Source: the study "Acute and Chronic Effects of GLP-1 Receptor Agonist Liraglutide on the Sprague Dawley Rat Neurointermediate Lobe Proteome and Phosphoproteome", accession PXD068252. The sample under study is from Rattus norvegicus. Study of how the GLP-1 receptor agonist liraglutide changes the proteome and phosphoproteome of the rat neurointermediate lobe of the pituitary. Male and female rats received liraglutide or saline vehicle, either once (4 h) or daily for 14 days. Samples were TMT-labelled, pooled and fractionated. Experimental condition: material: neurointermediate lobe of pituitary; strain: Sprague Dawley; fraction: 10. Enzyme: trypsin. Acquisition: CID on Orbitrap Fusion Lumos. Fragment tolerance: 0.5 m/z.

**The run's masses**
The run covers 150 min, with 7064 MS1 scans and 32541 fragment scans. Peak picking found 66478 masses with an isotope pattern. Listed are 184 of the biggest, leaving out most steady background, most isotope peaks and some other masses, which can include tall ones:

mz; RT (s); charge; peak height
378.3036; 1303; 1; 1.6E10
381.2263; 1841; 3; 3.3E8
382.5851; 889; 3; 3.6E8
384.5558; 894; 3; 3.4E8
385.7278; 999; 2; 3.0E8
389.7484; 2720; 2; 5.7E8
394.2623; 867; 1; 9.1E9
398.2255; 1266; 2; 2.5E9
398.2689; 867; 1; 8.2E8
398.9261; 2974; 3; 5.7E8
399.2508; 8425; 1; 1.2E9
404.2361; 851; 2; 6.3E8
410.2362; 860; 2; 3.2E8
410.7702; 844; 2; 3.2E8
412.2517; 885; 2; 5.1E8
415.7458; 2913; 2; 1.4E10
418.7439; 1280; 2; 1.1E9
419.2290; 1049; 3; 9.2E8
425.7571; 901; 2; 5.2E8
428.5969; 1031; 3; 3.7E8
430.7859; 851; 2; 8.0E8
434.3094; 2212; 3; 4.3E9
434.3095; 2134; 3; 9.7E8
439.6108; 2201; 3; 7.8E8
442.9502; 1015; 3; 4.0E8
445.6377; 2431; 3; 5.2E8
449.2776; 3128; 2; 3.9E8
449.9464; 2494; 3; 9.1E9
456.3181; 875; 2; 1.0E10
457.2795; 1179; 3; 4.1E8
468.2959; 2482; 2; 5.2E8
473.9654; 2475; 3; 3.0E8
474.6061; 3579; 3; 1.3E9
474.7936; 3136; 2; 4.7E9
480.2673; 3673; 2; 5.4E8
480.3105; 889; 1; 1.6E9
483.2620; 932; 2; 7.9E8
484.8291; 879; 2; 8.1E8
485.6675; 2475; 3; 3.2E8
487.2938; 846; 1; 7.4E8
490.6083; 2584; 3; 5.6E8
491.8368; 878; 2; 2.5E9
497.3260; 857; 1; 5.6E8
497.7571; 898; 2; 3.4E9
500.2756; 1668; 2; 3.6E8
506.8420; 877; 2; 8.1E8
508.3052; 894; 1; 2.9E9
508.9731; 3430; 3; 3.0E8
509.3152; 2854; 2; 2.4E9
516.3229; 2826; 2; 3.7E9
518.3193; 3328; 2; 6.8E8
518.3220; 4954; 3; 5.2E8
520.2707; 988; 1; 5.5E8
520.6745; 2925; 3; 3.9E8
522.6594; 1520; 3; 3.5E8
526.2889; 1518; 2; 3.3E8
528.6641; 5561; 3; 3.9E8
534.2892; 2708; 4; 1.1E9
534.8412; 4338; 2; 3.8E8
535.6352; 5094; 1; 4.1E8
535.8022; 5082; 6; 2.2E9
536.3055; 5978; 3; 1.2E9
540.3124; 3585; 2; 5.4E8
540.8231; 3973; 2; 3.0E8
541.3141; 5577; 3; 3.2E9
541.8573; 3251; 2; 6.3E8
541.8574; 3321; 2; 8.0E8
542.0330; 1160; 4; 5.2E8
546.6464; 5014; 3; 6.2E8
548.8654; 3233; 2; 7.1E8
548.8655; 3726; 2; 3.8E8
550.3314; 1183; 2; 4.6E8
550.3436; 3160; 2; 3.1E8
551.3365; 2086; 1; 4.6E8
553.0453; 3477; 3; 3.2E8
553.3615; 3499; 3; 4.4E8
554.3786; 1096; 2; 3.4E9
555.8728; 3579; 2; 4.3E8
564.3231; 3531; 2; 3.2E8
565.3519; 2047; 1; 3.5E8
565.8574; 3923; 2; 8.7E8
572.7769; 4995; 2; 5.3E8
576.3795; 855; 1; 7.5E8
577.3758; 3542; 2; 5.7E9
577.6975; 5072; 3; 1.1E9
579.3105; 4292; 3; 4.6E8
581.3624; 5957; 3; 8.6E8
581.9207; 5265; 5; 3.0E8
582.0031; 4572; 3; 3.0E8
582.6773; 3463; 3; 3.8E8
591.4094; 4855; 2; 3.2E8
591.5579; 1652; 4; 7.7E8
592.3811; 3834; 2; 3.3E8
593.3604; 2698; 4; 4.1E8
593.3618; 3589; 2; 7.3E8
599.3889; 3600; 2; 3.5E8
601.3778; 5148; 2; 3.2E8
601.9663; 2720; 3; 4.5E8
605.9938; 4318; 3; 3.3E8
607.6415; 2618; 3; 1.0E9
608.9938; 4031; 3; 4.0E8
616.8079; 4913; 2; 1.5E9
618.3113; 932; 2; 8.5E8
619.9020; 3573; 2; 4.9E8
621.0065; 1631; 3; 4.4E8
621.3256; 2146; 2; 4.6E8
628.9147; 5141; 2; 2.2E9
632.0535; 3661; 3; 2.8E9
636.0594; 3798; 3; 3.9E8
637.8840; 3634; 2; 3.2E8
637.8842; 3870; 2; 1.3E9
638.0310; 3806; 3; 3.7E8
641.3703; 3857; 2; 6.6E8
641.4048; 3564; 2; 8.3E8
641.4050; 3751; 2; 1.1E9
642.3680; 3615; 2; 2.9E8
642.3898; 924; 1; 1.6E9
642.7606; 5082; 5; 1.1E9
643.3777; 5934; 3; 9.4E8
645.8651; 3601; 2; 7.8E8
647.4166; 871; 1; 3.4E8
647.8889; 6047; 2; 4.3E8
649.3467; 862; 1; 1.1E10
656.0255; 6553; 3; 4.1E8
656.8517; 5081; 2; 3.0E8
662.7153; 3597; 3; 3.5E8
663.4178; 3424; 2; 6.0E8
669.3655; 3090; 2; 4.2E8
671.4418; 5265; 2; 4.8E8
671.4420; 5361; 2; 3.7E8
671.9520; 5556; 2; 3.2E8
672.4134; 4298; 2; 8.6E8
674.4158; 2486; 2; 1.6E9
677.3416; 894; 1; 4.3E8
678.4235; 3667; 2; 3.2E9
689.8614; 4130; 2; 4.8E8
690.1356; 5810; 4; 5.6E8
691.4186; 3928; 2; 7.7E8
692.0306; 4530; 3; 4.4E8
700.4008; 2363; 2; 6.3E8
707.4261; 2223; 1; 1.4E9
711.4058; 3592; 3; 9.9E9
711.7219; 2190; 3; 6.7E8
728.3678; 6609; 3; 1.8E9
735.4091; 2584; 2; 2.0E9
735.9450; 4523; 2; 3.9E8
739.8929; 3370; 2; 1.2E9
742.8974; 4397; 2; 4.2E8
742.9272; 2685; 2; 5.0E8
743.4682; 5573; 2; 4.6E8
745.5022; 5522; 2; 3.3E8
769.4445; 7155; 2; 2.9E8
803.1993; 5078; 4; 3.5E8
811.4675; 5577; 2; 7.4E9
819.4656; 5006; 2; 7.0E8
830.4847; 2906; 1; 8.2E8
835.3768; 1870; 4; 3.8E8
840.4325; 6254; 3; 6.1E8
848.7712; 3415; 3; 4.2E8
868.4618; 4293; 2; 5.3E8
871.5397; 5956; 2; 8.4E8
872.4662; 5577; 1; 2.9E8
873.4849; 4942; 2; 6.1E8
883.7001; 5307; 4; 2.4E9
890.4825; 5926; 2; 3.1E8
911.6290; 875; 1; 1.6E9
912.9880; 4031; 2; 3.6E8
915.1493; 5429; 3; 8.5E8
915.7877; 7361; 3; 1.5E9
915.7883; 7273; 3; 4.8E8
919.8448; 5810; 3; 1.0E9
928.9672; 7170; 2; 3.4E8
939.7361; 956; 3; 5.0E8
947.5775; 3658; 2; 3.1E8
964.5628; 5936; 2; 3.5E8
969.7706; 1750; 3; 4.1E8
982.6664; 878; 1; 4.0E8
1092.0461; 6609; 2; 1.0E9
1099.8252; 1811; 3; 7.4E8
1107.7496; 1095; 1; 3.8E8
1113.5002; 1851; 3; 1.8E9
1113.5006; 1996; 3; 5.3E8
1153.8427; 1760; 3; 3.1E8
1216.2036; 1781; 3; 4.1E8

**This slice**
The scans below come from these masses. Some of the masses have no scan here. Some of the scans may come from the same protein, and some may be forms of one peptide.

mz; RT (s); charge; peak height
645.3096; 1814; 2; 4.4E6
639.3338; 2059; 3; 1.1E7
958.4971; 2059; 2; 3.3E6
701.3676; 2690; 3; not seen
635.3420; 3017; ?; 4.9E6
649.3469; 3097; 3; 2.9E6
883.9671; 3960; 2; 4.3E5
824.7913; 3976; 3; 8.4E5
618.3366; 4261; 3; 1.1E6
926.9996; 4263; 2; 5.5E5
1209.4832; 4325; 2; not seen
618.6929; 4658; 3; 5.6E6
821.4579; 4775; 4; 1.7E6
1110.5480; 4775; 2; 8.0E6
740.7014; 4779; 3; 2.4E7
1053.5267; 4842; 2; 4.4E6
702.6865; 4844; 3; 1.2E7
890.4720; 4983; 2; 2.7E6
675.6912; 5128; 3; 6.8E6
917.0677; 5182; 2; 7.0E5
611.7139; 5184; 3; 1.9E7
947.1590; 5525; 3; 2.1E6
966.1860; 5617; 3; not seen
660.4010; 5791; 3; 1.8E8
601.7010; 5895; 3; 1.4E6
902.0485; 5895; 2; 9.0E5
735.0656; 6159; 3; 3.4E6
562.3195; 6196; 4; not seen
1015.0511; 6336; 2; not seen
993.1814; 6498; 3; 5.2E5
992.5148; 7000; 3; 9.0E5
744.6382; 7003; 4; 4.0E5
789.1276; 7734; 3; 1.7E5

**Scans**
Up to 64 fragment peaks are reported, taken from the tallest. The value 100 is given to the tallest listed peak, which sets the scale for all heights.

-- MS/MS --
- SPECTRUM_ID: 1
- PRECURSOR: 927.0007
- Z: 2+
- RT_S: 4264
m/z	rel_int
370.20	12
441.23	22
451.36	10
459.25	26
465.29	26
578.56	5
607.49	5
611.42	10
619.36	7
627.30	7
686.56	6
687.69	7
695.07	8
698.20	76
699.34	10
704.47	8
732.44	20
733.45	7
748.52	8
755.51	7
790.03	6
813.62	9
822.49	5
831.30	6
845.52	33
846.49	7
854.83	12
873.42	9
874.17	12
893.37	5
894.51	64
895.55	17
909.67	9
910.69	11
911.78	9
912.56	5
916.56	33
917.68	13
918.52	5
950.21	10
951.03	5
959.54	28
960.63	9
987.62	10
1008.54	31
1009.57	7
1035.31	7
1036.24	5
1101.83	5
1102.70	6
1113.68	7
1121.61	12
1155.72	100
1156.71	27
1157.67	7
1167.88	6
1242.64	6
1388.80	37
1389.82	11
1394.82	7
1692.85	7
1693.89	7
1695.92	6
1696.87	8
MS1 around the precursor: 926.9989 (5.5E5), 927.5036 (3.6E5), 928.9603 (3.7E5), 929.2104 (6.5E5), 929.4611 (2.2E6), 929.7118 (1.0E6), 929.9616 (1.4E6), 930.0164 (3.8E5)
Fragment ions:
- y1+, 451.36
- y2+, 611.42
- y5+, 894.51
- y6+, 1008.54
- y7+, 1121.61
- y10+, 1388.80
- y10++, 695.07
- b1+, 465.29
- b3+, 619.36
- b4+, 732.44
- b5+, 845.52
- b6+, 959.54
- b8+, 1113.68
- b9+, 1242.64
- a4+, 704.47
- b4+ isotope, 733.45
- b5+ isotope, 846.49
- y5+ isotope, 895.55
- b6+ isotope, 960.63
- y6+ isotope, 1009.57
- y10+ isotope, 1389.82
Sequence: [+304.2071]-C[+57.0215]PGIINPGEC[+57.0215]K[+304.2071]
Reliability: 99%
Runners-up: none found
Source protein: Succinate--CoA ligase [ADP/GDP-forming] subunit alpha, mitochondrial (Suclg1, P13086)

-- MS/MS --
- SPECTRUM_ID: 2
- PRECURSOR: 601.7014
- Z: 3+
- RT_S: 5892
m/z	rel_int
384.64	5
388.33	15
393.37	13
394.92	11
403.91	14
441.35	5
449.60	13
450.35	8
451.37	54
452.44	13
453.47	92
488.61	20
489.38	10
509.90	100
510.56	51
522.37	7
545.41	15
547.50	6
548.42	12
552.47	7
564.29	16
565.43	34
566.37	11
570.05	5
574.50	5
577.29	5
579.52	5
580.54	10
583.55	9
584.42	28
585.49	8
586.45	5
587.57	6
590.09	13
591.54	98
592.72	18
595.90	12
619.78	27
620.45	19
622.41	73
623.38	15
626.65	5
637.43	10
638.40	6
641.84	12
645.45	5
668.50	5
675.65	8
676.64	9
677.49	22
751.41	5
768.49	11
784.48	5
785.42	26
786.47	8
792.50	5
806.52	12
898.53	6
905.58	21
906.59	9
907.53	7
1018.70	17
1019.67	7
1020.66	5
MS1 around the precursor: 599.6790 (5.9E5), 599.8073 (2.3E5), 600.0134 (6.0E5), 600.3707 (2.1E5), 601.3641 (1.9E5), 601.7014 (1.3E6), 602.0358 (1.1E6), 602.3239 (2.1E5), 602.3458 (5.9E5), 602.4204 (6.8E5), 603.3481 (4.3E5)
Fragment ions:
- y1+, 451.37
- y2+, 565.43
- y3+, 622.41
- y4+, 785.42
- y4++, 393.37
- y5+, 898.53
- b5+, 806.52
- b5++, 403.91
- b6+, 905.58
- b6++, 453.47
- b7+, 1018.70
- b7++, 509.90
- b8++, 591.54
- y4-NH3+, 768.49
- b5-H2O++, 394.92
- p-H2O+++, 595.90
- y1+ isotope, 452.44
- y2+ isotope, 566.37
- y3+ isotope, 623.38
- y4+ isotope, 786.47
- b6+ isotope, 906.59
- b7+ isotope, 1019.67
Sequence: [+304.2071]-SLTSLVLYGNK[+304.2071]
Reliability: 99%
Runners-up: none found
Source protein: Slit homolog 3 protein (Slit3, O88280)

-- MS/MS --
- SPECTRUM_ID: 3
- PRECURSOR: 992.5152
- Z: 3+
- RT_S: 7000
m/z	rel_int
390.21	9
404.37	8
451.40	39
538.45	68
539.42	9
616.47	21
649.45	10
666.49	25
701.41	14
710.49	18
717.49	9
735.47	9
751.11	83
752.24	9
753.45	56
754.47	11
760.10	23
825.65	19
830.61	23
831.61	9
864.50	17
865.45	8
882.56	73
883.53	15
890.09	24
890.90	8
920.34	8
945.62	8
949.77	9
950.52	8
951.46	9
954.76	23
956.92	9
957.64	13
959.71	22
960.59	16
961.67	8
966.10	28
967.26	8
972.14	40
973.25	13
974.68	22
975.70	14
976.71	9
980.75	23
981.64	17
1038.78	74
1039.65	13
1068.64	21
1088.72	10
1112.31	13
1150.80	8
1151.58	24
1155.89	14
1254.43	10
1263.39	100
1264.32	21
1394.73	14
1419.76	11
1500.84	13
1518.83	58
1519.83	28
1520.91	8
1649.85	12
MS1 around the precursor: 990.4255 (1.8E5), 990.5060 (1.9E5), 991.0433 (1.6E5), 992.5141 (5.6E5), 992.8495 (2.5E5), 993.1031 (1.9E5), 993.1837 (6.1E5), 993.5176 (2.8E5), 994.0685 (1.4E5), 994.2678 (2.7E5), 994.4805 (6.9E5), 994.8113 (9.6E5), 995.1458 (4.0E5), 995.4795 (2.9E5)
Fragment ions:
- y1+, 451.40
- y2+, 538.45
- y3+, 666.49
- y4+, 753.45
- y5+, 882.56
- y6+, 981.64
- y7+, 1068.64
- b1+, 404.37
- b3+, 616.47
- b4+, 717.49
- b5+, 830.61
- b6+, 959.71
- b7+, 1088.72
- b10+, 1419.76
- b10++, 710.49
- b11+, 1518.83
- b11++, 760.10
- b12+, 1649.85
- b12++, 825.65
- b13++, 890.09
- b14++, 954.76
- b17++, 1112.31
- b18++, 1155.89
- b20++, 1263.39
- y3-NH3+, 649.45
- y4-H2O+, 735.47
- y5-H2O+, 864.50
- b10-H2O++, 701.41
- b11-H2O+, 1500.84
- b11-H2O++, 751.11
- b14-H2O++, 945.62
- b16-H2O++, 1038.78
- y2+ isotope, 539.42
- y4+ isotope, 754.47
- b5+ isotope, 831.61
- y5-H2O+ isotope, 865.45
- y5+ isotope, 883.53
- b6+ isotope, 960.59
- b11+ isotope, 1519.83
Sequence: [+304.2071]-VLVTIEEDDTVMEESVESQSK[+304.2071]
Reliability: 99%
Runners-up: none found
Source protein: N-acetylneuraminic acid synthase (Sialic acid synthase) (Predicted), isoform CRA_b (Nans_predicted, A6IJC3)

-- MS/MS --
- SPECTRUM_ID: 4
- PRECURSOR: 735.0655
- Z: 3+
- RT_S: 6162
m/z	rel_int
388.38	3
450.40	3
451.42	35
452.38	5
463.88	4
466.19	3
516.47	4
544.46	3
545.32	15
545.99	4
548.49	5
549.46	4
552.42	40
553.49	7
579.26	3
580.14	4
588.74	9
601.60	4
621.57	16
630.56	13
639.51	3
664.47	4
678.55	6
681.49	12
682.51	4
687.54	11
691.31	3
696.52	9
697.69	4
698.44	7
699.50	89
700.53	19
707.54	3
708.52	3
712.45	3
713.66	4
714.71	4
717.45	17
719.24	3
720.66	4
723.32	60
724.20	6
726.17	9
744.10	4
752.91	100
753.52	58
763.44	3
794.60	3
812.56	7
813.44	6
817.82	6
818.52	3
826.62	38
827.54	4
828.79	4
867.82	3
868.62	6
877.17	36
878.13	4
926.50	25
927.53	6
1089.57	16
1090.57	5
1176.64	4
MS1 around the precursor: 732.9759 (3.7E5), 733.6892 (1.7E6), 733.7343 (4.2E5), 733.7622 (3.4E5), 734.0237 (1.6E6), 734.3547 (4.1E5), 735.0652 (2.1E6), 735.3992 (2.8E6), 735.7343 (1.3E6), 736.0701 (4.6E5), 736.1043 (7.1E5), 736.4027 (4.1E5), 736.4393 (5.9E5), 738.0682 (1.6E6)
Fragment ions:
- y1+, 451.42
- y2+, 552.42
- y3+, 699.50
- y4+, 812.56
- y10++, 753.52
- b3+, 698.44
- b5+, 926.50
- b6+, 1089.57
- b6++, 545.32
- b7+, 1176.64
- b7++, 588.74
- b10++, 752.91
- b11++, 826.62
- b12++, 877.17
- y3-H2O+, 681.49
- y4-H2O+, 794.60
- b8-H2O++ or y8-H2O++, 630.56
- b9-H2O++ or y9-NH3++, 687.54
- y1+ isotope, 452.38
- y2+ isotope, 553.49
- y3+ isotope, 700.53
- b5+ isotope, 927.53
- b6+ isotope, 1090.57
Sequence: [+304.2071]-EYTDIYSTNIFTK[+304.2071]
Reliability: 99%
Runners-up: none found
Source protein: Arylsulfatase B (Arsb, P50430)

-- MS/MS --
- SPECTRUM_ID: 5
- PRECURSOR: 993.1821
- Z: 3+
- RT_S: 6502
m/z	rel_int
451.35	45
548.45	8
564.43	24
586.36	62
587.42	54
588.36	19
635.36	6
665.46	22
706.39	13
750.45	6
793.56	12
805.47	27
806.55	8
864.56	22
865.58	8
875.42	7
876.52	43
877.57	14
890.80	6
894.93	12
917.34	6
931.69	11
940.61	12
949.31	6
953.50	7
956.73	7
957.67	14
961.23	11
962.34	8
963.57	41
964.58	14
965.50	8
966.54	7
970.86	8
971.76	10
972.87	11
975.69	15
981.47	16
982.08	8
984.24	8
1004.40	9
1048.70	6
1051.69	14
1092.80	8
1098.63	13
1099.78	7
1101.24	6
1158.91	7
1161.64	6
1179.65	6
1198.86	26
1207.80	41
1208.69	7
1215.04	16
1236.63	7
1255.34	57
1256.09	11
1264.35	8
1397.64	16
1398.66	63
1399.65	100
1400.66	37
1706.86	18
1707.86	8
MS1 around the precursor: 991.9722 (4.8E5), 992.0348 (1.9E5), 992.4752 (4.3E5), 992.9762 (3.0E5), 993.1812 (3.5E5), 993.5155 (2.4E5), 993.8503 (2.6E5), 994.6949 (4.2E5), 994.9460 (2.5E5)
Fragment ions:
- y1+, 451.35
- y2+, 564.43
- y3+, 665.46
- y4+, 793.56
- y5+, 864.56
- y7+, 1098.63
- y16++, 1051.69
- b4+, 635.36
- b5+, 706.39
- b6+, 805.47
- b7+, 876.52
- b8+, 963.57
- b10+, 1161.64
- b16++, 940.61
- b17++, 984.24
- b16-H2O++, 931.69
- b18-H2O++, 1048.70
- b22-H2O++, 1255.34
- y20-H2O++ or b21-H2O++, 1198.86
- y20++ or b21++, 1207.80
- b22++ or y21-H2O++, 1264.35
- b6+ isotope, 806.55
- b7+ isotope, 877.57
- b8+ isotope, 964.58
- y7+ isotope, 1099.78
Sequence: [+304.2071]-AGMAAVASPTSNC[+57.0215]DLESFAQTLK[+304.2071]
Reliability: 99%
Runners-up: none found
Source protein: Arachidonate--CoA ligase (Slc27a4, A6JTS4)

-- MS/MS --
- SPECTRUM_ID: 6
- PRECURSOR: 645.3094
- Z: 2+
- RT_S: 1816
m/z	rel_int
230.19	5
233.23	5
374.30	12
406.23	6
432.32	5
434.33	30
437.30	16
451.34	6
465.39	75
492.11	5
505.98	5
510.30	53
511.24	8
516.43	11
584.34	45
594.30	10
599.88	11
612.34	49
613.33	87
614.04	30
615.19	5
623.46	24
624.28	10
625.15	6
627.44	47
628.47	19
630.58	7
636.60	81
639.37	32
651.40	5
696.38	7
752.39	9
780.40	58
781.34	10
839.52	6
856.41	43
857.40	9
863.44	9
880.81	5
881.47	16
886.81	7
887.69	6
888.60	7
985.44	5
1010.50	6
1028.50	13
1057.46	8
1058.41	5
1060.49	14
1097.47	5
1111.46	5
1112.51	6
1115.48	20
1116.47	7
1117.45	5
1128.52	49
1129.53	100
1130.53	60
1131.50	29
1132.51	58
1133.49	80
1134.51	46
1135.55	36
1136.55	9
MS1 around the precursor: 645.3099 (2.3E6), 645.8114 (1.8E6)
Fragment ions:
- y4+, 510.30
- y5+, 639.37
- y6+, 696.38
- y7+, 856.41
- b1+, 434.33
- b2+, 594.30
- b3+, 651.40
- b4+, 780.40
- b5+, 881.47
- b6+, 1028.50
- b7+, 1115.48
- b5-H2O+, 863.44
- b6-H2O+, 1010.50
- b7-H2O+, 1097.47
- a1+, 406.23
- a3+, 623.46
- a4+, 752.39
- p-H2O++, 636.60
- y4+ isotope, 511.24
- b4+ isotope, 781.34
- y7+ isotope, 857.40
- b7+ isotope, 1116.47
Sequence: [+304.2071]-EC[+57.0215]GETFSR
Reliability: 99%
Runners-up: none found
Source protein: Paternally-expressed gene 3 protein (Peg3, A0A8I5Y6D0)

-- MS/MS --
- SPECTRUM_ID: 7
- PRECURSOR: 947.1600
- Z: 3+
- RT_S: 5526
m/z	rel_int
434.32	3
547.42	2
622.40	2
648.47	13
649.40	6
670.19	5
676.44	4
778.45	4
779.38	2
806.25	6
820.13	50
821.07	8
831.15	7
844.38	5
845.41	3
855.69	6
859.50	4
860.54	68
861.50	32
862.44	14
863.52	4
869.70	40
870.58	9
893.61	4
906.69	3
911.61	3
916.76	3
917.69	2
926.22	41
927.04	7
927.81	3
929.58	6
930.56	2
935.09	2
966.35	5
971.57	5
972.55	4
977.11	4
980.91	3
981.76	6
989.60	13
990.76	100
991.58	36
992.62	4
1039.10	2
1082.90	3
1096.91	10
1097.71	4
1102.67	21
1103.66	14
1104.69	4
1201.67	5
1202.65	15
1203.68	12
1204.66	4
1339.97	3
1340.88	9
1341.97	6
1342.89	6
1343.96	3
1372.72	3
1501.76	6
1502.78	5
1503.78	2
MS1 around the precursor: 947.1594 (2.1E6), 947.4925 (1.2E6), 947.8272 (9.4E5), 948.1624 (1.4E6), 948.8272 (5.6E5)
Fragment ions: none
Sequence: not identified

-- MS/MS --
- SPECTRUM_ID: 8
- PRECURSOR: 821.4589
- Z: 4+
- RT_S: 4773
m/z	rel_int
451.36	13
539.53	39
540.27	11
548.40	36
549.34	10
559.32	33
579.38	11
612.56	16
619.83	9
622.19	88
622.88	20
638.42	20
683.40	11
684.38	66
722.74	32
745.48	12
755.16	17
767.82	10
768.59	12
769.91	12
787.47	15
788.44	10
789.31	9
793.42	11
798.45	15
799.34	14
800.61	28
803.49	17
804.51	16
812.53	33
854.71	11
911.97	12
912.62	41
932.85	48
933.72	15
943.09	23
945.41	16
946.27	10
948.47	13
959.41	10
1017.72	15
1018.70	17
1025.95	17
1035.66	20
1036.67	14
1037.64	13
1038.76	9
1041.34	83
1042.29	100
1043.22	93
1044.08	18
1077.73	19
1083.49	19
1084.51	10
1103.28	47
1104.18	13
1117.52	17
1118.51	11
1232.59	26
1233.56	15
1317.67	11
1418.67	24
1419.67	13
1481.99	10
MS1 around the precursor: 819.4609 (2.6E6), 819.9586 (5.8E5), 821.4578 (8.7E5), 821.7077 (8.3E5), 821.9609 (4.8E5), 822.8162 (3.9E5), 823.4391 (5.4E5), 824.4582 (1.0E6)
Fragment ions:
- y1+, 451.36
- y2+, 548.40
- y4+, 1077.73
- y8++, 932.85
- y10++, 1025.95
- y10+++, 684.38
- y11++, 1083.49
- y11+++, 722.74
- b3+, 638.42
- b4+, 798.45
- b5+, 945.41
- b7+, 1117.52
- b7++, 559.32
- b8+, 1232.59
- b10+, 1418.67
- b14++, 1103.28
- b16+++, 912.62
- y4++ or b2+, 539.53
- y2+ isotope, 549.34
- b5+ isotope, 946.27
- b7+ isotope, 1118.51
- b8+ isotope, 1233.56
- b10+ isotope, 1419.67
Sequence: [+304.2071]-SFVC[+57.0215]FGDDGEPQK[+304.2071]EPK[+304.2071]PK[+304.2071] isolated at M+1
Reliability: 99%
Runners-up: none found
Source protein: Calmodulin-regulated spectrin-associated protein 2 (Camsap2, D4AEC2)

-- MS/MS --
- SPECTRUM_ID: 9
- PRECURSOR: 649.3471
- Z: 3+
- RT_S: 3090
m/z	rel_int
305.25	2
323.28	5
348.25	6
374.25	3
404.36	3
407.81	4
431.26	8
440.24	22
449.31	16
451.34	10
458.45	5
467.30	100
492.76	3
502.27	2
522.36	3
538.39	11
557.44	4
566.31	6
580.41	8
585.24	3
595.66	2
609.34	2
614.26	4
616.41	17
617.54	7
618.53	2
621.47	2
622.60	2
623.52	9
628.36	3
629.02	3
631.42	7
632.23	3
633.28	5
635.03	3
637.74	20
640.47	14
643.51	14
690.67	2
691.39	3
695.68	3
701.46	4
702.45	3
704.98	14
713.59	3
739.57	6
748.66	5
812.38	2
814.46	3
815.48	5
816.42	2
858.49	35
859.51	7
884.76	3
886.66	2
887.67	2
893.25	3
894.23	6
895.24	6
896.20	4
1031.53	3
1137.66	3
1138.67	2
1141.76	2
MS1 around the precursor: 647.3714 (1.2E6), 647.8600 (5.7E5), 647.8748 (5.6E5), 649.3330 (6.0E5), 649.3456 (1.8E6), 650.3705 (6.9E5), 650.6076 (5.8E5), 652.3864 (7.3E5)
Fragment ions:
- y1+, 451.34
- y2+, 538.39
- y3+, 701.46
- y4+, 815.48
- y6+, 1031.53
- b3+, 580.41
- b5+, 814.46
- b6++, 458.45
- b9++, 623.52
- b10++, 704.98
- b6-H2O++, 449.31
- p-H2O+++, 643.51
- y3+ isotope, 702.45
- y4+ isotope, 816.42
Sequence: [+304.2071]-FGAPHTSENYSK[+304.2071]
Reliability: 99%
Runners-up: none found
Source protein: Protein phosphatase 6, regulatory subunit 2 (Ppp6r2, A0A0G2JV49)

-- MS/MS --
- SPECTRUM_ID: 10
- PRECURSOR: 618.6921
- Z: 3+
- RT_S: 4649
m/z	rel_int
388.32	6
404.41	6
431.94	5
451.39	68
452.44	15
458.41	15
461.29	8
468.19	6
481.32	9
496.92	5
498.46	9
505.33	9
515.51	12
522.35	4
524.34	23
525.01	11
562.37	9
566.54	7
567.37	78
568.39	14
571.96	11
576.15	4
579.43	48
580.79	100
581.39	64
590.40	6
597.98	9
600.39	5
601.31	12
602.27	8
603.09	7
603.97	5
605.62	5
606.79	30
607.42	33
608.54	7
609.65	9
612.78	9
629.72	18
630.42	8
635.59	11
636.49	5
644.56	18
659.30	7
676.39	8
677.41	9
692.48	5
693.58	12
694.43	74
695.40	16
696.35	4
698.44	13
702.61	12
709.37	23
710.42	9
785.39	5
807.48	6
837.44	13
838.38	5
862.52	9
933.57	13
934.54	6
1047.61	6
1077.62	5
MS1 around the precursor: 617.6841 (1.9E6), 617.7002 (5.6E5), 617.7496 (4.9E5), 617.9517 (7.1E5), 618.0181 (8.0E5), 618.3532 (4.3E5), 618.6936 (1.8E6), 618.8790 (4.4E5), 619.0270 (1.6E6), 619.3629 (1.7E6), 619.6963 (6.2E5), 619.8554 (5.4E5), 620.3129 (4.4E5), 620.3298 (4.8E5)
Fragment ions:
- y1+, 451.39
- y2+, 579.43
- y3+, 694.43
- y4+, 807.48
- y4++, 404.41
- y5++, 461.29
- y6++, 496.92
- y9++, 644.56
- b1+, 468.19
- b2+, 567.37
- b5+, 862.52
- b5++, 431.94
- b6+, 933.57
- b7+, 1047.61
- b7++, 524.34
- b8++, 580.79
- b10++, 702.61
- y2-NH3+, 562.37
- y3-H2O+, 676.39
- y3-NH3+, 677.41
- b6-H2O++, 458.41
- b7-H2O++, 515.51
- b8-H2O++, 571.96
- p-H2O+++, 612.78
- y1+ isotope, 452.44
- b2+ isotope, 568.39
- y3+ isotope, 695.40
- b6+ isotope, 934.54
Sequence: [+304.2071]-YVPPTANLDQK[+304.2071]
Reliability: 99%
Runners-up: none found
Source protein: Staphylococcal nuclease domain-containing protein 1 (Snd1, Q66X93)

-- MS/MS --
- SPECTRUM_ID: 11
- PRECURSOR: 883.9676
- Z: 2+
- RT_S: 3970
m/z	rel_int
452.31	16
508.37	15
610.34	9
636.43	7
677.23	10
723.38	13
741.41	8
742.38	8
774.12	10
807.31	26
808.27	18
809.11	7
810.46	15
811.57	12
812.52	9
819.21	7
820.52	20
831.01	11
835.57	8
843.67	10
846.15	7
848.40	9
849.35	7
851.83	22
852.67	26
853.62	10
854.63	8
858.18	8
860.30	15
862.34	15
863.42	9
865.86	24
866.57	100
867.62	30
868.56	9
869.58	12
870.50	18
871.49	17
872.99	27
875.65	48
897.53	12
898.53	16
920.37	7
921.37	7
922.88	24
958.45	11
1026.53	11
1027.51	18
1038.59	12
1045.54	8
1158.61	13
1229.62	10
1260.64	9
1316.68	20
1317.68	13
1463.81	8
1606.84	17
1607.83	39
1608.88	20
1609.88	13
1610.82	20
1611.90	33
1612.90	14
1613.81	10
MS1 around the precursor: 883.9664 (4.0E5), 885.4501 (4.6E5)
Fragment ions:
- y2+, 508.37
- y3+, 636.43
- y5+, 810.46
- y6+, 897.53
- b1+, 452.31
- b3+, 610.34
- b4+, 741.41
- b5+, 870.50
- b10+, 1316.68
- b4-H2O+ or y4+, 723.38
- y7+ or b7-H2O+, 1026.53
- b10+ isotope, 1317.68
Sequence: [+304.2071]-FSAMESSSQGK[+304.2071]
Reliability: 99%
Runners-up: none found
Source protein: Paternally-expressed gene 3 protein (Peg3, A0A8I5Y6D0)

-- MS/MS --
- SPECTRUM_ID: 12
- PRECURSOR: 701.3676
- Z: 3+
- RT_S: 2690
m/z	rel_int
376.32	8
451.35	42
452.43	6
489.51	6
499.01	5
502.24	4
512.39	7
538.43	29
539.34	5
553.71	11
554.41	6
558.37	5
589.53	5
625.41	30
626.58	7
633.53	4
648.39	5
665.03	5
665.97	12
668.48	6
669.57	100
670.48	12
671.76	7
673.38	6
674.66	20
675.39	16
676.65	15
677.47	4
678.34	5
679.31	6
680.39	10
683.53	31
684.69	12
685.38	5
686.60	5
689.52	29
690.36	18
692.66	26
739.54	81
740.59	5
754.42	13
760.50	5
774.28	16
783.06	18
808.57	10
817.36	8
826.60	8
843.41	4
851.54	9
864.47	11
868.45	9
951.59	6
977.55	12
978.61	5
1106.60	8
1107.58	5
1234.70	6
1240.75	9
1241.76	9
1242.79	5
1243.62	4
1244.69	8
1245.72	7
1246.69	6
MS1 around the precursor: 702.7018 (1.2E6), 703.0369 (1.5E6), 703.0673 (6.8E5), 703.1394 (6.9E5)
Fragment ions:
- y1+, 451.35
- y2+, 538.43
- y3+, 625.41
- y4+, 754.42
- y5+, 868.45
- b1+, 376.32
- b4+, 648.39
- b6+, 864.47
- b7+, 977.55
- b8+, 1106.60
- b8++, 553.71
- b9+, 1234.70
- b11++, 739.54
- b12++, 783.06
- b13++, 826.60
- y5-NH3+, 851.54
- b10-H2O++, 665.97
- y1+ isotope, 452.43
- y2+ isotope, 539.34
- y3+ isotope, 626.58
Sequence: [+304.2071]-ASQGSELEQNESSK[+304.2071]
Reliability: 99%
Runners-up: none found
Source protein: Selenocysteine insertion sequence-binding protein 2 (Secisbp2, Q9QX72)

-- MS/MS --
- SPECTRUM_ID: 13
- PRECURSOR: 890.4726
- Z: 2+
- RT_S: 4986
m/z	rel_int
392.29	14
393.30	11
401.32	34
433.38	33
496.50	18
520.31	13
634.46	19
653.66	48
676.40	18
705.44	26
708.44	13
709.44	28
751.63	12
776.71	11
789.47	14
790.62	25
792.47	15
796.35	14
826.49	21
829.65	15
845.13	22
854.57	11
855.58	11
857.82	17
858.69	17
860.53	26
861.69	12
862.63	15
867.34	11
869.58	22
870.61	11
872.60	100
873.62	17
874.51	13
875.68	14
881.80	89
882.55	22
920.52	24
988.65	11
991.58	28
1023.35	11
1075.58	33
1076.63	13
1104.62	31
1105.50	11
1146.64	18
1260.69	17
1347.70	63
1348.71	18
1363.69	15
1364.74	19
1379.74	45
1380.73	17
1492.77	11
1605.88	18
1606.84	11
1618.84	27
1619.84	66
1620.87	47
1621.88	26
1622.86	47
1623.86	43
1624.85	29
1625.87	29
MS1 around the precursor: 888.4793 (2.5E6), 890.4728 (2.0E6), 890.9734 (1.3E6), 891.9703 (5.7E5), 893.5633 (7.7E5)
Fragment ions:
- y3+, 401.32
- y5+, 676.40
- y6+, 789.47
- y7+, 860.53
- y8+, 988.65
- y9+, 1075.58
- y10+, 1146.64
- y11+, 1260.69
- y12+, 1347.70
- b1+, 433.38
- b2+, 520.31
- b3+, 634.46
- b4+, 705.44
- b5+, 792.47
- b6+, 920.52
- b7+, 991.58
- b8+, 1104.62
- b10+, 1379.74
- b11+, 1492.77
- b12+, 1605.88
- p-H2O++, 881.80
- y7+ isotope, 861.69
- y9+ isotope, 1076.63
- b8+ isotope, 1105.50
- y12+ isotope, 1348.71
- b10+ isotope, 1380.73
- b12+ isotope, 1606.84
Sequence: [+304.2071]-QSNASQALC[+57.0215]DIIR
Reliability: 99%
Runners-up: none found
Source protein: Protein phosphatase 6, regulatory subunit 2 (Ppp6r2, A0A0G2JV49)

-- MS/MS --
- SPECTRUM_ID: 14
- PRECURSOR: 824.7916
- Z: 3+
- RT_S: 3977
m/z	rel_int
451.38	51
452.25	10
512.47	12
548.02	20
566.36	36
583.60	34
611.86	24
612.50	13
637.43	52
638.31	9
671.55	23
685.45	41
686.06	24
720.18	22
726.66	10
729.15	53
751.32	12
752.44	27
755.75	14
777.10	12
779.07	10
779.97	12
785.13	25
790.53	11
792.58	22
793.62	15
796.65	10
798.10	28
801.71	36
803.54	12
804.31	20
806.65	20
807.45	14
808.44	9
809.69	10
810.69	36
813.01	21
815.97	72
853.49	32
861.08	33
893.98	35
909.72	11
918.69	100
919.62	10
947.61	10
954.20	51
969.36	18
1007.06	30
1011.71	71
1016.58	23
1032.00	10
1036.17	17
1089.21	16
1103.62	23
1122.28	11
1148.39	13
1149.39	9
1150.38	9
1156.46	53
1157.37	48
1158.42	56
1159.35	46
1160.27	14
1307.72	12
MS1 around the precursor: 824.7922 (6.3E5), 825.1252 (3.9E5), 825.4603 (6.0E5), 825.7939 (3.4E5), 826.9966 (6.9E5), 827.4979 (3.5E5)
Fragment ions:
- y1+, 451.38
- y2+, 566.36
- y3+, 637.43
- y4+, 752.44
- y5+, 853.49
- y6+, 1016.58
- y7+, 1103.62
- y9+, 1307.72
- b4++, 512.47
- b5++, 548.02
- b6++, 583.60
- b7++, 611.86
- b8++, 685.45
- b9++, 729.15
- b11++, 861.08
- b12++, 918.69
- b13++, 954.20
- b14++, 1011.71
- b9-H2O++, 720.18
- b12-H2O++, 909.72
- b10++ or a2+, 810.69
- y1+ isotope, 452.25
- y3+ isotope, 638.31
Sequence: [+304.2071]-K[+304.2071]TGQAAGFSYTDAN[+0.9840]K[+304.2071]
Reliability: 99%
Runners-up: none found
Source protein: Cytochrome c, somatic (Cycs, P62898)

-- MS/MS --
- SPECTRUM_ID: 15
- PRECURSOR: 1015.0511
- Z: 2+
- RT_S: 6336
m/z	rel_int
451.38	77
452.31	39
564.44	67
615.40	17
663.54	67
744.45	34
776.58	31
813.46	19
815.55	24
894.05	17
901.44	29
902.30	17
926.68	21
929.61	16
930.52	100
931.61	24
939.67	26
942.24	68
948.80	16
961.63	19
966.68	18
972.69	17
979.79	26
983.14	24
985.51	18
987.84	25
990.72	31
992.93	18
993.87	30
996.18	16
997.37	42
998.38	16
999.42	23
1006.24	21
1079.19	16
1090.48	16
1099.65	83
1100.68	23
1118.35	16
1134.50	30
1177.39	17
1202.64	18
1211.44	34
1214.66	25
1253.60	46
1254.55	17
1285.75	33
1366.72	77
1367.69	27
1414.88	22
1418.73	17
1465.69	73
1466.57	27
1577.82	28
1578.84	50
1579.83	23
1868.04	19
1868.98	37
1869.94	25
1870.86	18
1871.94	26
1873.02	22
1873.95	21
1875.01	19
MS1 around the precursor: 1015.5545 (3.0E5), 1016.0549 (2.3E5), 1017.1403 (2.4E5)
Fragment ions:
- y1+, 451.38
- y2+, 564.44
- y3+, 663.54
- y4+, 776.58
- y5+, 939.67
- y6+, 1099.65
- y7+, 1214.66
- y8+, 1285.75
- y9+, 1414.88
- y10+, 1577.82
- b2+, 615.40
- b3+, 744.45
- b4+, 815.55
- b5+, 930.52
- b6+, 1090.48
- b7+, 1253.60
- b8+, 1366.72
- b9+, 1465.69
- b10+, 1578.84
- p-H2O++, 1006.24
- b5+ isotope, 931.61
- y6+ isotope, 1100.68
- b7+ isotope, 1254.55
- b8+ isotope, 1367.69
- b9+ isotope, 1466.57
- b10+ isotope, 1579.83
Sequence: [+304.2071]-FYEADC[+57.0215]YIVLK[+304.2071]
Reliability: 99%
Runners-up: none found
Source protein: Protein flightless-1 homolog (Flii, Q5RKI5)

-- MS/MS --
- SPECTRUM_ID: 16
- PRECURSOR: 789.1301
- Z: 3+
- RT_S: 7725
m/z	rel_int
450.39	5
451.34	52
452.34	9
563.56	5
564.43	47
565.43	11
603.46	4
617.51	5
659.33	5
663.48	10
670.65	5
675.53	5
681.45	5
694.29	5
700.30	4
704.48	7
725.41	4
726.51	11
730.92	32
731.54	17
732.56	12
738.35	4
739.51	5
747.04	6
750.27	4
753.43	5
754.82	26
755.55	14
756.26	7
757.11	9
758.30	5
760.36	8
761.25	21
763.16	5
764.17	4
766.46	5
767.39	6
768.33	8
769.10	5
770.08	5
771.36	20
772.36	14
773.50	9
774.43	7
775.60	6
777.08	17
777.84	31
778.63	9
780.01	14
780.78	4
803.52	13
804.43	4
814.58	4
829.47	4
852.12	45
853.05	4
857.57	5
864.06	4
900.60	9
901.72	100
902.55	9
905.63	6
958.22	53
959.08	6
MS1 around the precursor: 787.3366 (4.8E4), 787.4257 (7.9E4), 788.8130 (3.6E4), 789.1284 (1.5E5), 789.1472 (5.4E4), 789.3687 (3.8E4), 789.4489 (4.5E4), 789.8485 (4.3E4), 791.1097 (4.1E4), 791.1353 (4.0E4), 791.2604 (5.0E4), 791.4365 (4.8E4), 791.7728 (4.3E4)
Fragment ions:
- y1+, 451.34
- y2+, 564.43
- y3+, 663.48
- y5+, 905.63
- b3+, 603.46
- b5+, 803.52
- b6+, 900.60
- b11++, 730.92
- b13++, 852.12
- b14++, 901.72
- b15++, 958.22
- y1+ isotope, 452.34
- y2+ isotope, 565.43
- b5+ isotope, 804.43
Sequence: [+304.2071]-NLAAEPDFAQVLEVLK[+304.2071]
Reliability: 99%
Runners-up: none found
Source protein: N-sulfoglucosamine sulfohydrolase (Sgsh, A0A8I5ZZ84)

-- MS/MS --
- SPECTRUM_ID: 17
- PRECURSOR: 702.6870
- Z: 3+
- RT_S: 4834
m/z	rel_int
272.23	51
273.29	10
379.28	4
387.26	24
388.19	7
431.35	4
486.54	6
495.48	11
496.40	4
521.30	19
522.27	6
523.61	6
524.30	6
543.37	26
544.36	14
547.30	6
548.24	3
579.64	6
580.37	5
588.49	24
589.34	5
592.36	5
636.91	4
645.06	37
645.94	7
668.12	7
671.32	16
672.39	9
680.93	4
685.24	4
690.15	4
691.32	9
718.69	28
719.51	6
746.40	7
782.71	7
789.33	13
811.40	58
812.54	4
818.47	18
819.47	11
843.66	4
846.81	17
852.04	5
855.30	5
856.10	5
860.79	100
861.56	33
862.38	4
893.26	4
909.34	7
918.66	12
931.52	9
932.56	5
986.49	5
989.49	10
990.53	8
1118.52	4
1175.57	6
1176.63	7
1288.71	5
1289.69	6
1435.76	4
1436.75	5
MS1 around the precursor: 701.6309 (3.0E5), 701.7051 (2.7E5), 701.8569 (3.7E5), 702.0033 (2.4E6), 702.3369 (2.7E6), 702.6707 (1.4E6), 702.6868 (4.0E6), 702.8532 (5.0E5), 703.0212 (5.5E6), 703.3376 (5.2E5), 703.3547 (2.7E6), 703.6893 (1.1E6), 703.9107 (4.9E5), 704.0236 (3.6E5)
Fragment ions:
- y2+, 272.23
- y3+, 387.26
- y5+, 543.37
- y6+, 671.32
- y7+, 818.47
- y8+, 931.52
- y12++, 680.93
- b2+, 521.30
- b4+, 746.40
- b6+, 989.49
- b6++, 495.48
- b8+, 1175.57
- b8++, 588.49
- b9+, 1288.71
- b9++, 645.06
- b10+, 1435.76
- b10++, 718.69
- b13++, 860.79
- y3+ isotope, 388.19
- b2+ isotope, 522.27
- y7+ isotope, 819.47
- y8+ isotope, 932.56
- b6+ isotope, 990.53
Sequence: [+304.2071]-SEPQDQGELFQGVDPR
Reliability: 99%
Runners-up: none found
Source protein: Neurosecretory protein VGF (Vgf, P20156)

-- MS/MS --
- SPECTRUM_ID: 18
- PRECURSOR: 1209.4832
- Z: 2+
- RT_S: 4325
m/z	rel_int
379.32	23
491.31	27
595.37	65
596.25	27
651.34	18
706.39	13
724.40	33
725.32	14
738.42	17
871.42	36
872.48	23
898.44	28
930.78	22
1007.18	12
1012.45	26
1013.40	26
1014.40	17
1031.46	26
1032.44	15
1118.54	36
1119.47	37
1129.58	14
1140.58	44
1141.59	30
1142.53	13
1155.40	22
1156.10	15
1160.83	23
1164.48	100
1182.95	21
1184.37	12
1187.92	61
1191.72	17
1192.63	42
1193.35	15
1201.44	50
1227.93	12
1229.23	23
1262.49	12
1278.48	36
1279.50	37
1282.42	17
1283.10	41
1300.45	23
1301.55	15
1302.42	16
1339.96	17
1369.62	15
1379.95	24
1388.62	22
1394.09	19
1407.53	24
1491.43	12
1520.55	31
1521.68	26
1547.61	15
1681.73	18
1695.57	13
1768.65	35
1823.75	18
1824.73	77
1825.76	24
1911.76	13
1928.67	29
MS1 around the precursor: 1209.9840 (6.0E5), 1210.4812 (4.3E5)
Fragment ions:
- y3+, 379.32
- y5+, 595.37
- y6+, 724.40
- y7+, 871.42
- y8+, 1031.46
- y9+, 1118.54
- y10+, 1278.48
- y12+, 1520.55
- b2+, 491.31
- b3+, 651.34
- b4+, 738.42
- b5+, 898.44
- b6+, 1012.45
- b7+, 1140.58
- b8+, 1300.45
- b10+, 1547.61
- b12+, 1823.75
- y6-H2O+, 706.39
- y11-H2O+, 1388.62
- b9-H2O+, 1369.62
- p-NH3++, 1201.44
- y5+ isotope, 596.25
- y6+ isotope, 725.32
- y7+ isotope, 872.48
- y8+ isotope, 1032.44
- b7+ isotope, 1141.59
- b8+ isotope, 1301.55
- y12+ isotope, 1521.68
Sequence: [+304.2071]-GEC[+57.0215]SC[+57.0215]NQC[+57.0215]SC[+57.0215]FESEFGR
Reliability: 99%
Runners-up: none found
Source protein: Integrin beta (rCG_52552, A6IRK0)

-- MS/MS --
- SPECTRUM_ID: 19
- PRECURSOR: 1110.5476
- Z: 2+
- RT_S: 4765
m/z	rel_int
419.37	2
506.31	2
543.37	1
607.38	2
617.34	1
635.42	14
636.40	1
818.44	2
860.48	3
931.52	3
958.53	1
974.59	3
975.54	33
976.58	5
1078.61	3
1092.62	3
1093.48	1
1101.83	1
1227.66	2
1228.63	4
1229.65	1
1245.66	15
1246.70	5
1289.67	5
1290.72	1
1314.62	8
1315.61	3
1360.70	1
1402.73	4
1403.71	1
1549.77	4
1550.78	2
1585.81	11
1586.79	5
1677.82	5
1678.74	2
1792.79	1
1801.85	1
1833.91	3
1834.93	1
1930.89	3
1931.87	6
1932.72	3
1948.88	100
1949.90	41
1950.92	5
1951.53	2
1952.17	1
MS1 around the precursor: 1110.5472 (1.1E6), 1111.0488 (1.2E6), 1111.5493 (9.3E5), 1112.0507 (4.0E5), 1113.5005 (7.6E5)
Relative to scan 17, this peptide measures about 114.04 Da heavier. Recurring here: scan 17's y5+, y7+ and y8+. Shifted by that mass: that scan's b2+ to 635.42 (b3+ here), b4+ to 860.48 (b5+ here), b8+ to 1289.67 (b9+ here), b9+ to 1402.73 (b10+ here), b10+ to 1549.77 (b11+ here).
Fragment ions:
- y5+, 543.37
- y7+, 818.44
- y8+, 931.52
- y11+, 1245.66
- y14+, 1585.81
- b2+, 506.31
- b3+, 635.42
- b5+, 860.48
- b6+, 975.54
- b9+, 1289.67
- b10+, 1402.73
- b11+, 1549.77
- b12+, 1677.82
- b14+, 1833.91
- b15+, 1948.88
- y11-H2O+, 1227.66
- y11-NH3+, 1228.63
- b3-H2O+, 617.34
- b15-H2O+, 1930.89
- b15-NH3+, 1931.87
- a3+, 607.38
- b3+ isotope, 636.40
- b6+ isotope, 976.58
- y11-NH3+ isotope, 1229.65
- y11+ isotope, 1246.70
- b9+ isotope, 1290.72
- b10+ isotope, 1403.71
- b11+ isotope, 1550.78
- y14+ isotope, 1586.79
- b12+ isotope, 1678.74
- b14+ isotope, 1834.93
- b15-NH3+ isotope, 1932.72
- b15+ isotope, 1949.90
Sequence: [+304.2071]-NSEPQDQGELFQGVDPR
Reliability: 99%
Runners-up: none found
Source protein: Neurosecretory protein VGF (Vgf, P20156)

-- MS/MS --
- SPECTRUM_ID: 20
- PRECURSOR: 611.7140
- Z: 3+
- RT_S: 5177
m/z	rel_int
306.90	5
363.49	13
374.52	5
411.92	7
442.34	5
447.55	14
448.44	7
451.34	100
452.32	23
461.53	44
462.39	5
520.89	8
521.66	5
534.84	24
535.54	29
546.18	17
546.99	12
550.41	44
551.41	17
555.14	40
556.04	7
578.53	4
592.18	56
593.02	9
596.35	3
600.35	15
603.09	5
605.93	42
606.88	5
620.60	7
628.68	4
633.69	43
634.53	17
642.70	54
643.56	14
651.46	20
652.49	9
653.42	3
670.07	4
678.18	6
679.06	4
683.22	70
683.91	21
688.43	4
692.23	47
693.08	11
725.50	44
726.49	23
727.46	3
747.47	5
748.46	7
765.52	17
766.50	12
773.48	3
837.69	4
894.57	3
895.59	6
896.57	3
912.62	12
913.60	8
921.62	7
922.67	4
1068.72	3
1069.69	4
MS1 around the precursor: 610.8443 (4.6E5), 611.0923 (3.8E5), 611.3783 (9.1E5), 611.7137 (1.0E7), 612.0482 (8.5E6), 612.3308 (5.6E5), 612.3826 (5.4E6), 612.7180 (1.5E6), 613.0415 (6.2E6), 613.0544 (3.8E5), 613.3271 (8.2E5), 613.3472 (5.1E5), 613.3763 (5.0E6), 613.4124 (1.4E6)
Fragment ions:
- y1+, 451.34
- y2+, 550.41
- y3+, 651.46
- y4+, 765.52
- y5+, 912.62
- y7++, 555.14
- b1+, 442.34
- b3++, 306.90
- b4+, 725.50
- b4++, 363.49
- b5++, 411.92
- b6+, 921.62
- b6++, 461.53
- b7+, 1068.72
- b7++, 534.84
- b8++, 592.18
- b9++, 642.70
- b10++, 692.23
- y4-H2O+, 747.47
- y4-NH3+, 748.46
- y5-H2O+, 894.57
- y5-NH3+, 895.59
- p-H2O+++, 605.93
- y1+ isotope, 452.32
- y2+ isotope, 551.41
- y3+ isotope, 652.49
- b4+ isotope, 726.49
- y5-NH3+ isotope, 896.57
- y5+ isotope, 913.60
- b6+ isotope, 922.67
Sequence: [+304.2071]-HLGLPVFNTVK[+304.2071]
Reliability: 99%
Runners-up: none found
Source protein: Succinate--CoA ligase [ADP/GDP-forming] subunit alpha, mitochondrial (Suclg1, P13086)

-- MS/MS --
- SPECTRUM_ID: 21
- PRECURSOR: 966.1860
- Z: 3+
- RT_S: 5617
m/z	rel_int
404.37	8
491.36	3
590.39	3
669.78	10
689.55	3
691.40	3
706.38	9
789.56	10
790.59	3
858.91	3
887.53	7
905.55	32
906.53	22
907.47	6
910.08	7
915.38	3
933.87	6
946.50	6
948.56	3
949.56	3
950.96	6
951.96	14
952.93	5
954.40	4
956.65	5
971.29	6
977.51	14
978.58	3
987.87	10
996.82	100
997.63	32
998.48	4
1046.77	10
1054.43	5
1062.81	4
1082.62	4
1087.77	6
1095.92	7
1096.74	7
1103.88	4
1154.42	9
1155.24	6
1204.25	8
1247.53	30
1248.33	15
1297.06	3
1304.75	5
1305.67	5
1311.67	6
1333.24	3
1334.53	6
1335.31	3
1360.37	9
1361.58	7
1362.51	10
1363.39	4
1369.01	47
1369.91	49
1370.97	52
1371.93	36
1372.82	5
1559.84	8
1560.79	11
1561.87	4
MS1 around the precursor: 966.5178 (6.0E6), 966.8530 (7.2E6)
Fragment ions:
- y6+, 706.38
- y8+, 906.53
- y12+, 1304.75
- y15+, 1559.84
- y18++, 996.82
- y21++, 1154.42
- y23++, 1247.53
- b1+, 404.37
- b2+, 491.36
- b3+, 590.39
- b4+, 691.40
- b5+, 790.59
- b6+, 905.55
- b9++, 669.78
- b17++, 1046.77
- b6-H2O+, 887.53
- y8+ isotope, 907.47
- y12+ isotope, 1305.67
Sequence: [+304.2071]-VSVTVDYIRPASPATETVPAFSER
Reliability: 99%
Runners-up: none found
Source protein: Staphylococcal nuclease domain-containing protein 1 (Snd1, Q66X93)

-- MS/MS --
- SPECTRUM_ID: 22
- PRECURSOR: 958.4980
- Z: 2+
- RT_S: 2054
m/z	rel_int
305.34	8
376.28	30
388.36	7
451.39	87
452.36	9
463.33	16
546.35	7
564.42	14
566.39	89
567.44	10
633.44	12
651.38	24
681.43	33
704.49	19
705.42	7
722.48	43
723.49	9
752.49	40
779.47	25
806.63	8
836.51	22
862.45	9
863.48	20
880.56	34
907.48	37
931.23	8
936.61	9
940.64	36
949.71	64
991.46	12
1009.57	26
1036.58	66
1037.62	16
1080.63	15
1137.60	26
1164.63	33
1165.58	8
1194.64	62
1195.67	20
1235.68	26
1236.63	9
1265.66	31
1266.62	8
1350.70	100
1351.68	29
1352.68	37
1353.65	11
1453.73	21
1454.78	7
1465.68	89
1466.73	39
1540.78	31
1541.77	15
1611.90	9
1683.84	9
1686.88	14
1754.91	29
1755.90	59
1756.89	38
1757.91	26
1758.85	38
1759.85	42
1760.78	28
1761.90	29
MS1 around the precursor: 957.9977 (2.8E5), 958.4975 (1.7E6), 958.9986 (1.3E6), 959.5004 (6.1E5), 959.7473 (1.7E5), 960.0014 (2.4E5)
Fragment ions:
- y1+, 451.39
- y2+, 566.39
- y3+, 681.43
- y4+, 752.49
- y5+, 880.56
- y6+, 1009.57
- y7+, 1080.63
- y8+, 1137.60
- y9+, 1194.64
- y10+, 1265.66
- y11+, 1352.68
- y12+, 1453.73
- y13+, 1540.78
- b1+, 376.28
- b2+, 463.33
- b3+, 564.42
- b4+, 651.38
- b5+, 722.48
- b6+, 779.47
- b7+, 836.51
- b8+, 907.48
- b9+, 1036.58
- b10+, 1164.63
- b11+, 1235.68
- b12+, 1350.70
- b13+, 1465.68
- y5-H2O+, 862.45
- y5-NH3+, 863.48
- y6-H2O+, 991.46
- b3-H2O+, 546.35
- b4-H2O+, 633.44
- b5-H2O+, 704.49
- p-H2O++, 949.71
- y1+ isotope, 452.36
- y2+ isotope, 567.44
- b5+ isotope, 723.49
- b9+ isotope, 1037.62
- b10+ isotope, 1165.58
- y9+ isotope, 1195.67
- b11+ isotope, 1236.63
- y10+ isotope, 1266.62
- b12+ isotope, 1351.68
- y11+ isotope, 1353.65
- y12+ isotope, 1454.78
- b13+ isotope, 1466.73
- y13+ isotope, 1541.77
Sequence: [+304.2071]-ASTSAGGAEQADDK[+304.2071]
Reliability: 99%
Runners-up: none found
Source protein: Paternally-expressed gene 3 protein (Peg3, A0A8I5Y6D0)

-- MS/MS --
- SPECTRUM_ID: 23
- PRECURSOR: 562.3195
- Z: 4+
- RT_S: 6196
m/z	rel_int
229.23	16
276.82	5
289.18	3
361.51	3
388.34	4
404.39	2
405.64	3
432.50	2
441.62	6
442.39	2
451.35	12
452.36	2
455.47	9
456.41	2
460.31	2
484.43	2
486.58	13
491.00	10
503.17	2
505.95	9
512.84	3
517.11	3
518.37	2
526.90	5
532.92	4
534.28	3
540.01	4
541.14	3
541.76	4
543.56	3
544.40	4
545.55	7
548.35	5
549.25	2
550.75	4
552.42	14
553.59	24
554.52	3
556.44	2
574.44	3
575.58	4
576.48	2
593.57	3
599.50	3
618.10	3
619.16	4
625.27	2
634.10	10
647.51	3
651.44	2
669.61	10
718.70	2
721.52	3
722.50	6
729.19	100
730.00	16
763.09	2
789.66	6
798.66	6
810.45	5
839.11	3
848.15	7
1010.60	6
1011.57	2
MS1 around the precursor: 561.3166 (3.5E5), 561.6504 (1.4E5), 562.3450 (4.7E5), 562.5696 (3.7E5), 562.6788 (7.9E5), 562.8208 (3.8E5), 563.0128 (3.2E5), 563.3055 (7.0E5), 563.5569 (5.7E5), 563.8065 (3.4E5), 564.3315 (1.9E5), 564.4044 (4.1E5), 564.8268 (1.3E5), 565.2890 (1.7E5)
Fragment ions:
- y1+, 451.35
- y2+, 552.42
- y3+, 651.44
- y4+, 722.50
- y7++, 540.01
- y9++, 634.10
- y10++, 669.61
- b3+, 647.51
- b4+, 810.45
- b5++, 455.47
- b6++, 491.00
- y1+ isotope, 452.36
Sequence: [+304.2071]-NLDYVATSINEAVTK[+304.2071]
Reliability: 99%
Runners-up: none found
Source protein: Aspartate aminotransferase, cytoplasmic (Got1, P13221)

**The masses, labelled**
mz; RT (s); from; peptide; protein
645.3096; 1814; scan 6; [+304.2071]-EC[+57.0215]GETFSR; Peg3
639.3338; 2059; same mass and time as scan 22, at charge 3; [+304.2071]-ASTSAGGAEQADDK[+304.2071]; Peg3
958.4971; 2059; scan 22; [+304.2071]-ASTSAGGAEQADDK[+304.2071]; Peg3
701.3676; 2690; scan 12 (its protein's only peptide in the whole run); [+304.2071]-ASQGSELEQNESSK[+304.2071]; Secisbp2 (rests on one peptide)
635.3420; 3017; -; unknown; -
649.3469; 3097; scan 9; [+304.2071]-FGAPHTSENYSK[+304.2071]; Ppp6r2
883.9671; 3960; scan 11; [+304.2071]-FSAMESSSQGK[+304.2071]; Peg3
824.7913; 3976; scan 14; [+304.2071]-K[+304.2071]TGQAAGFSYTDAN[+0.9840]K[+304.2071]; Cycs
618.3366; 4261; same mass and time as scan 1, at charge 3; [+304.2071]-C[+57.0215]PGIINPGEC[+57.0215]K[+304.2071]; Suclg1
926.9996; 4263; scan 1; [+304.2071]-C[+57.0215]PGIINPGEC[+57.0215]K[+304.2071]; Suclg1
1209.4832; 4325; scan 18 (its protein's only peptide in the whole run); [+304.2071]-GEC[+57.0215]SC[+57.0215]NQC[+57.0215]SC[+57.0215]FESEFGR; Integrin beta (A6IRK0) (rests on one peptide)
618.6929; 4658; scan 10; [+304.2071]-YVPPTANLDQK[+304.2071]; Snd1
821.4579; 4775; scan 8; [+304.2071]-SFVC[+57.0215]FGDDGEPQK[+304.2071]EPK[+304.2071]PK[+304.2071] isolated at M+1; Camsap2
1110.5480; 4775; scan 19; [+304.2071]-NSEPQDQGELFQGVDPR; Vgf
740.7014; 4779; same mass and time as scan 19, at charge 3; [+304.2071]-NSEPQDQGELFQGVDPR; Vgf
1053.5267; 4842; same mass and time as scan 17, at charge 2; [+304.2071]-SEPQDQGELFQGVDPR; Vgf
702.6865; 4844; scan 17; [+304.2071]-SEPQDQGELFQGVDPR; Vgf
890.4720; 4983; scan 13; [+304.2071]-QSNASQALC[+57.0215]DIIR; Ppp6r2
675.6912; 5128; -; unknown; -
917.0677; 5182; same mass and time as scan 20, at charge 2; [+304.2071]-HLGLPVFNTVK[+304.2071]; Suclg1
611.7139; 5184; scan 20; [+304.2071]-HLGLPVFNTVK[+304.2071]; Suclg1
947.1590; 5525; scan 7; unknown; -
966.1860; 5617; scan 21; [+304.2071]-VSVTVDYIRPASPATETVPAFSER; Snd1
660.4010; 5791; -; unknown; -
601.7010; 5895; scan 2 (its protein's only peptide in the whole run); [+304.2071]-SLTSLVLYGNK[+304.2071]; Slit3 (rests on one peptide)
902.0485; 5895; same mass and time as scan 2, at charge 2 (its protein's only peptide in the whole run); [+304.2071]-SLTSLVLYGNK[+304.2071]; Slit3 (rests on one peptide)
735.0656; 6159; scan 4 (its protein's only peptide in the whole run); [+304.2071]-EYTDIYSTNIFTK[+304.2071]; Arsb (rests on one peptide)
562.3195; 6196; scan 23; [+304.2071]-NLDYVATSINEAVTK[+304.2071]; Got1
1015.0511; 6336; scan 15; [+304.2071]-FYEADC[+57.0215]YIVLK[+304.2071]; Flii
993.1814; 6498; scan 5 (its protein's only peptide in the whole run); [+304.2071]-AGMAAVASPTSNC[+57.0215]DLESFAQTLK[+304.2071]; Slc27a4 (rests on one peptide)
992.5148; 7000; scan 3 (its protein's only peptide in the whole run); [+304.2071]-VLVTIEEDDTVMEESVESQSK[+304.2071]; N-acetylneuraminic acid synthase (Sialic acid synthase) (Predicted), isoform CRA_b (A6IJC3) (rests on one peptide)
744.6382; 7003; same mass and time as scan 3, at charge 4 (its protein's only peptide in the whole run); [+304.2071]-VLVTIEEDDTVMEESVESQSK[+304.2071]; N-acetylneuraminic acid synthase (Sialic acid synthase) (Predicted), isoform CRA_b (A6IJC3) (rests on one peptide)
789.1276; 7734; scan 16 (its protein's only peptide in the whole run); [+304.2071]-NLAAEPDFAQVLEVLK[+304.2071]; Sgsh (rests on one peptide)

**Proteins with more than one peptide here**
- Scans 1 and 20: 2 peptides of Succinate--CoA ligase [ADP/GDP-forming] subunit alpha, mitochondrial (Suclg1, P13086). These scans cover residues 95-105 and 172-182 of its 346 residues.
- Scans 6, 11 and 22: 3 peptides of Paternally-expressed gene 3 protein (Peg3, A0A8I5Y6D0). These scans cover residues 463-470, 733-743 and 1621-1634 of its 1660 residues.
- Scans 9 and 13: 2 peptides of Protein phosphatase 6, regulatory subunit 2 (Ppp6r2, A0A0G2JV49). These scans cover residues 208-220 and 657-668 of its 949 residues.
- Scans 10 and 21: 2 peptides of Staphylococcal nuclease domain-containing protein 1 (Snd1, Q66X93). These scans cover residues 328-338 and 414-437 of its 909 residues.
- Scans 17 and 19: 2 peptides of Neurosecretory protein VGF (Vgf, P20156). These scans cover residues 65-81 of its 617 residues.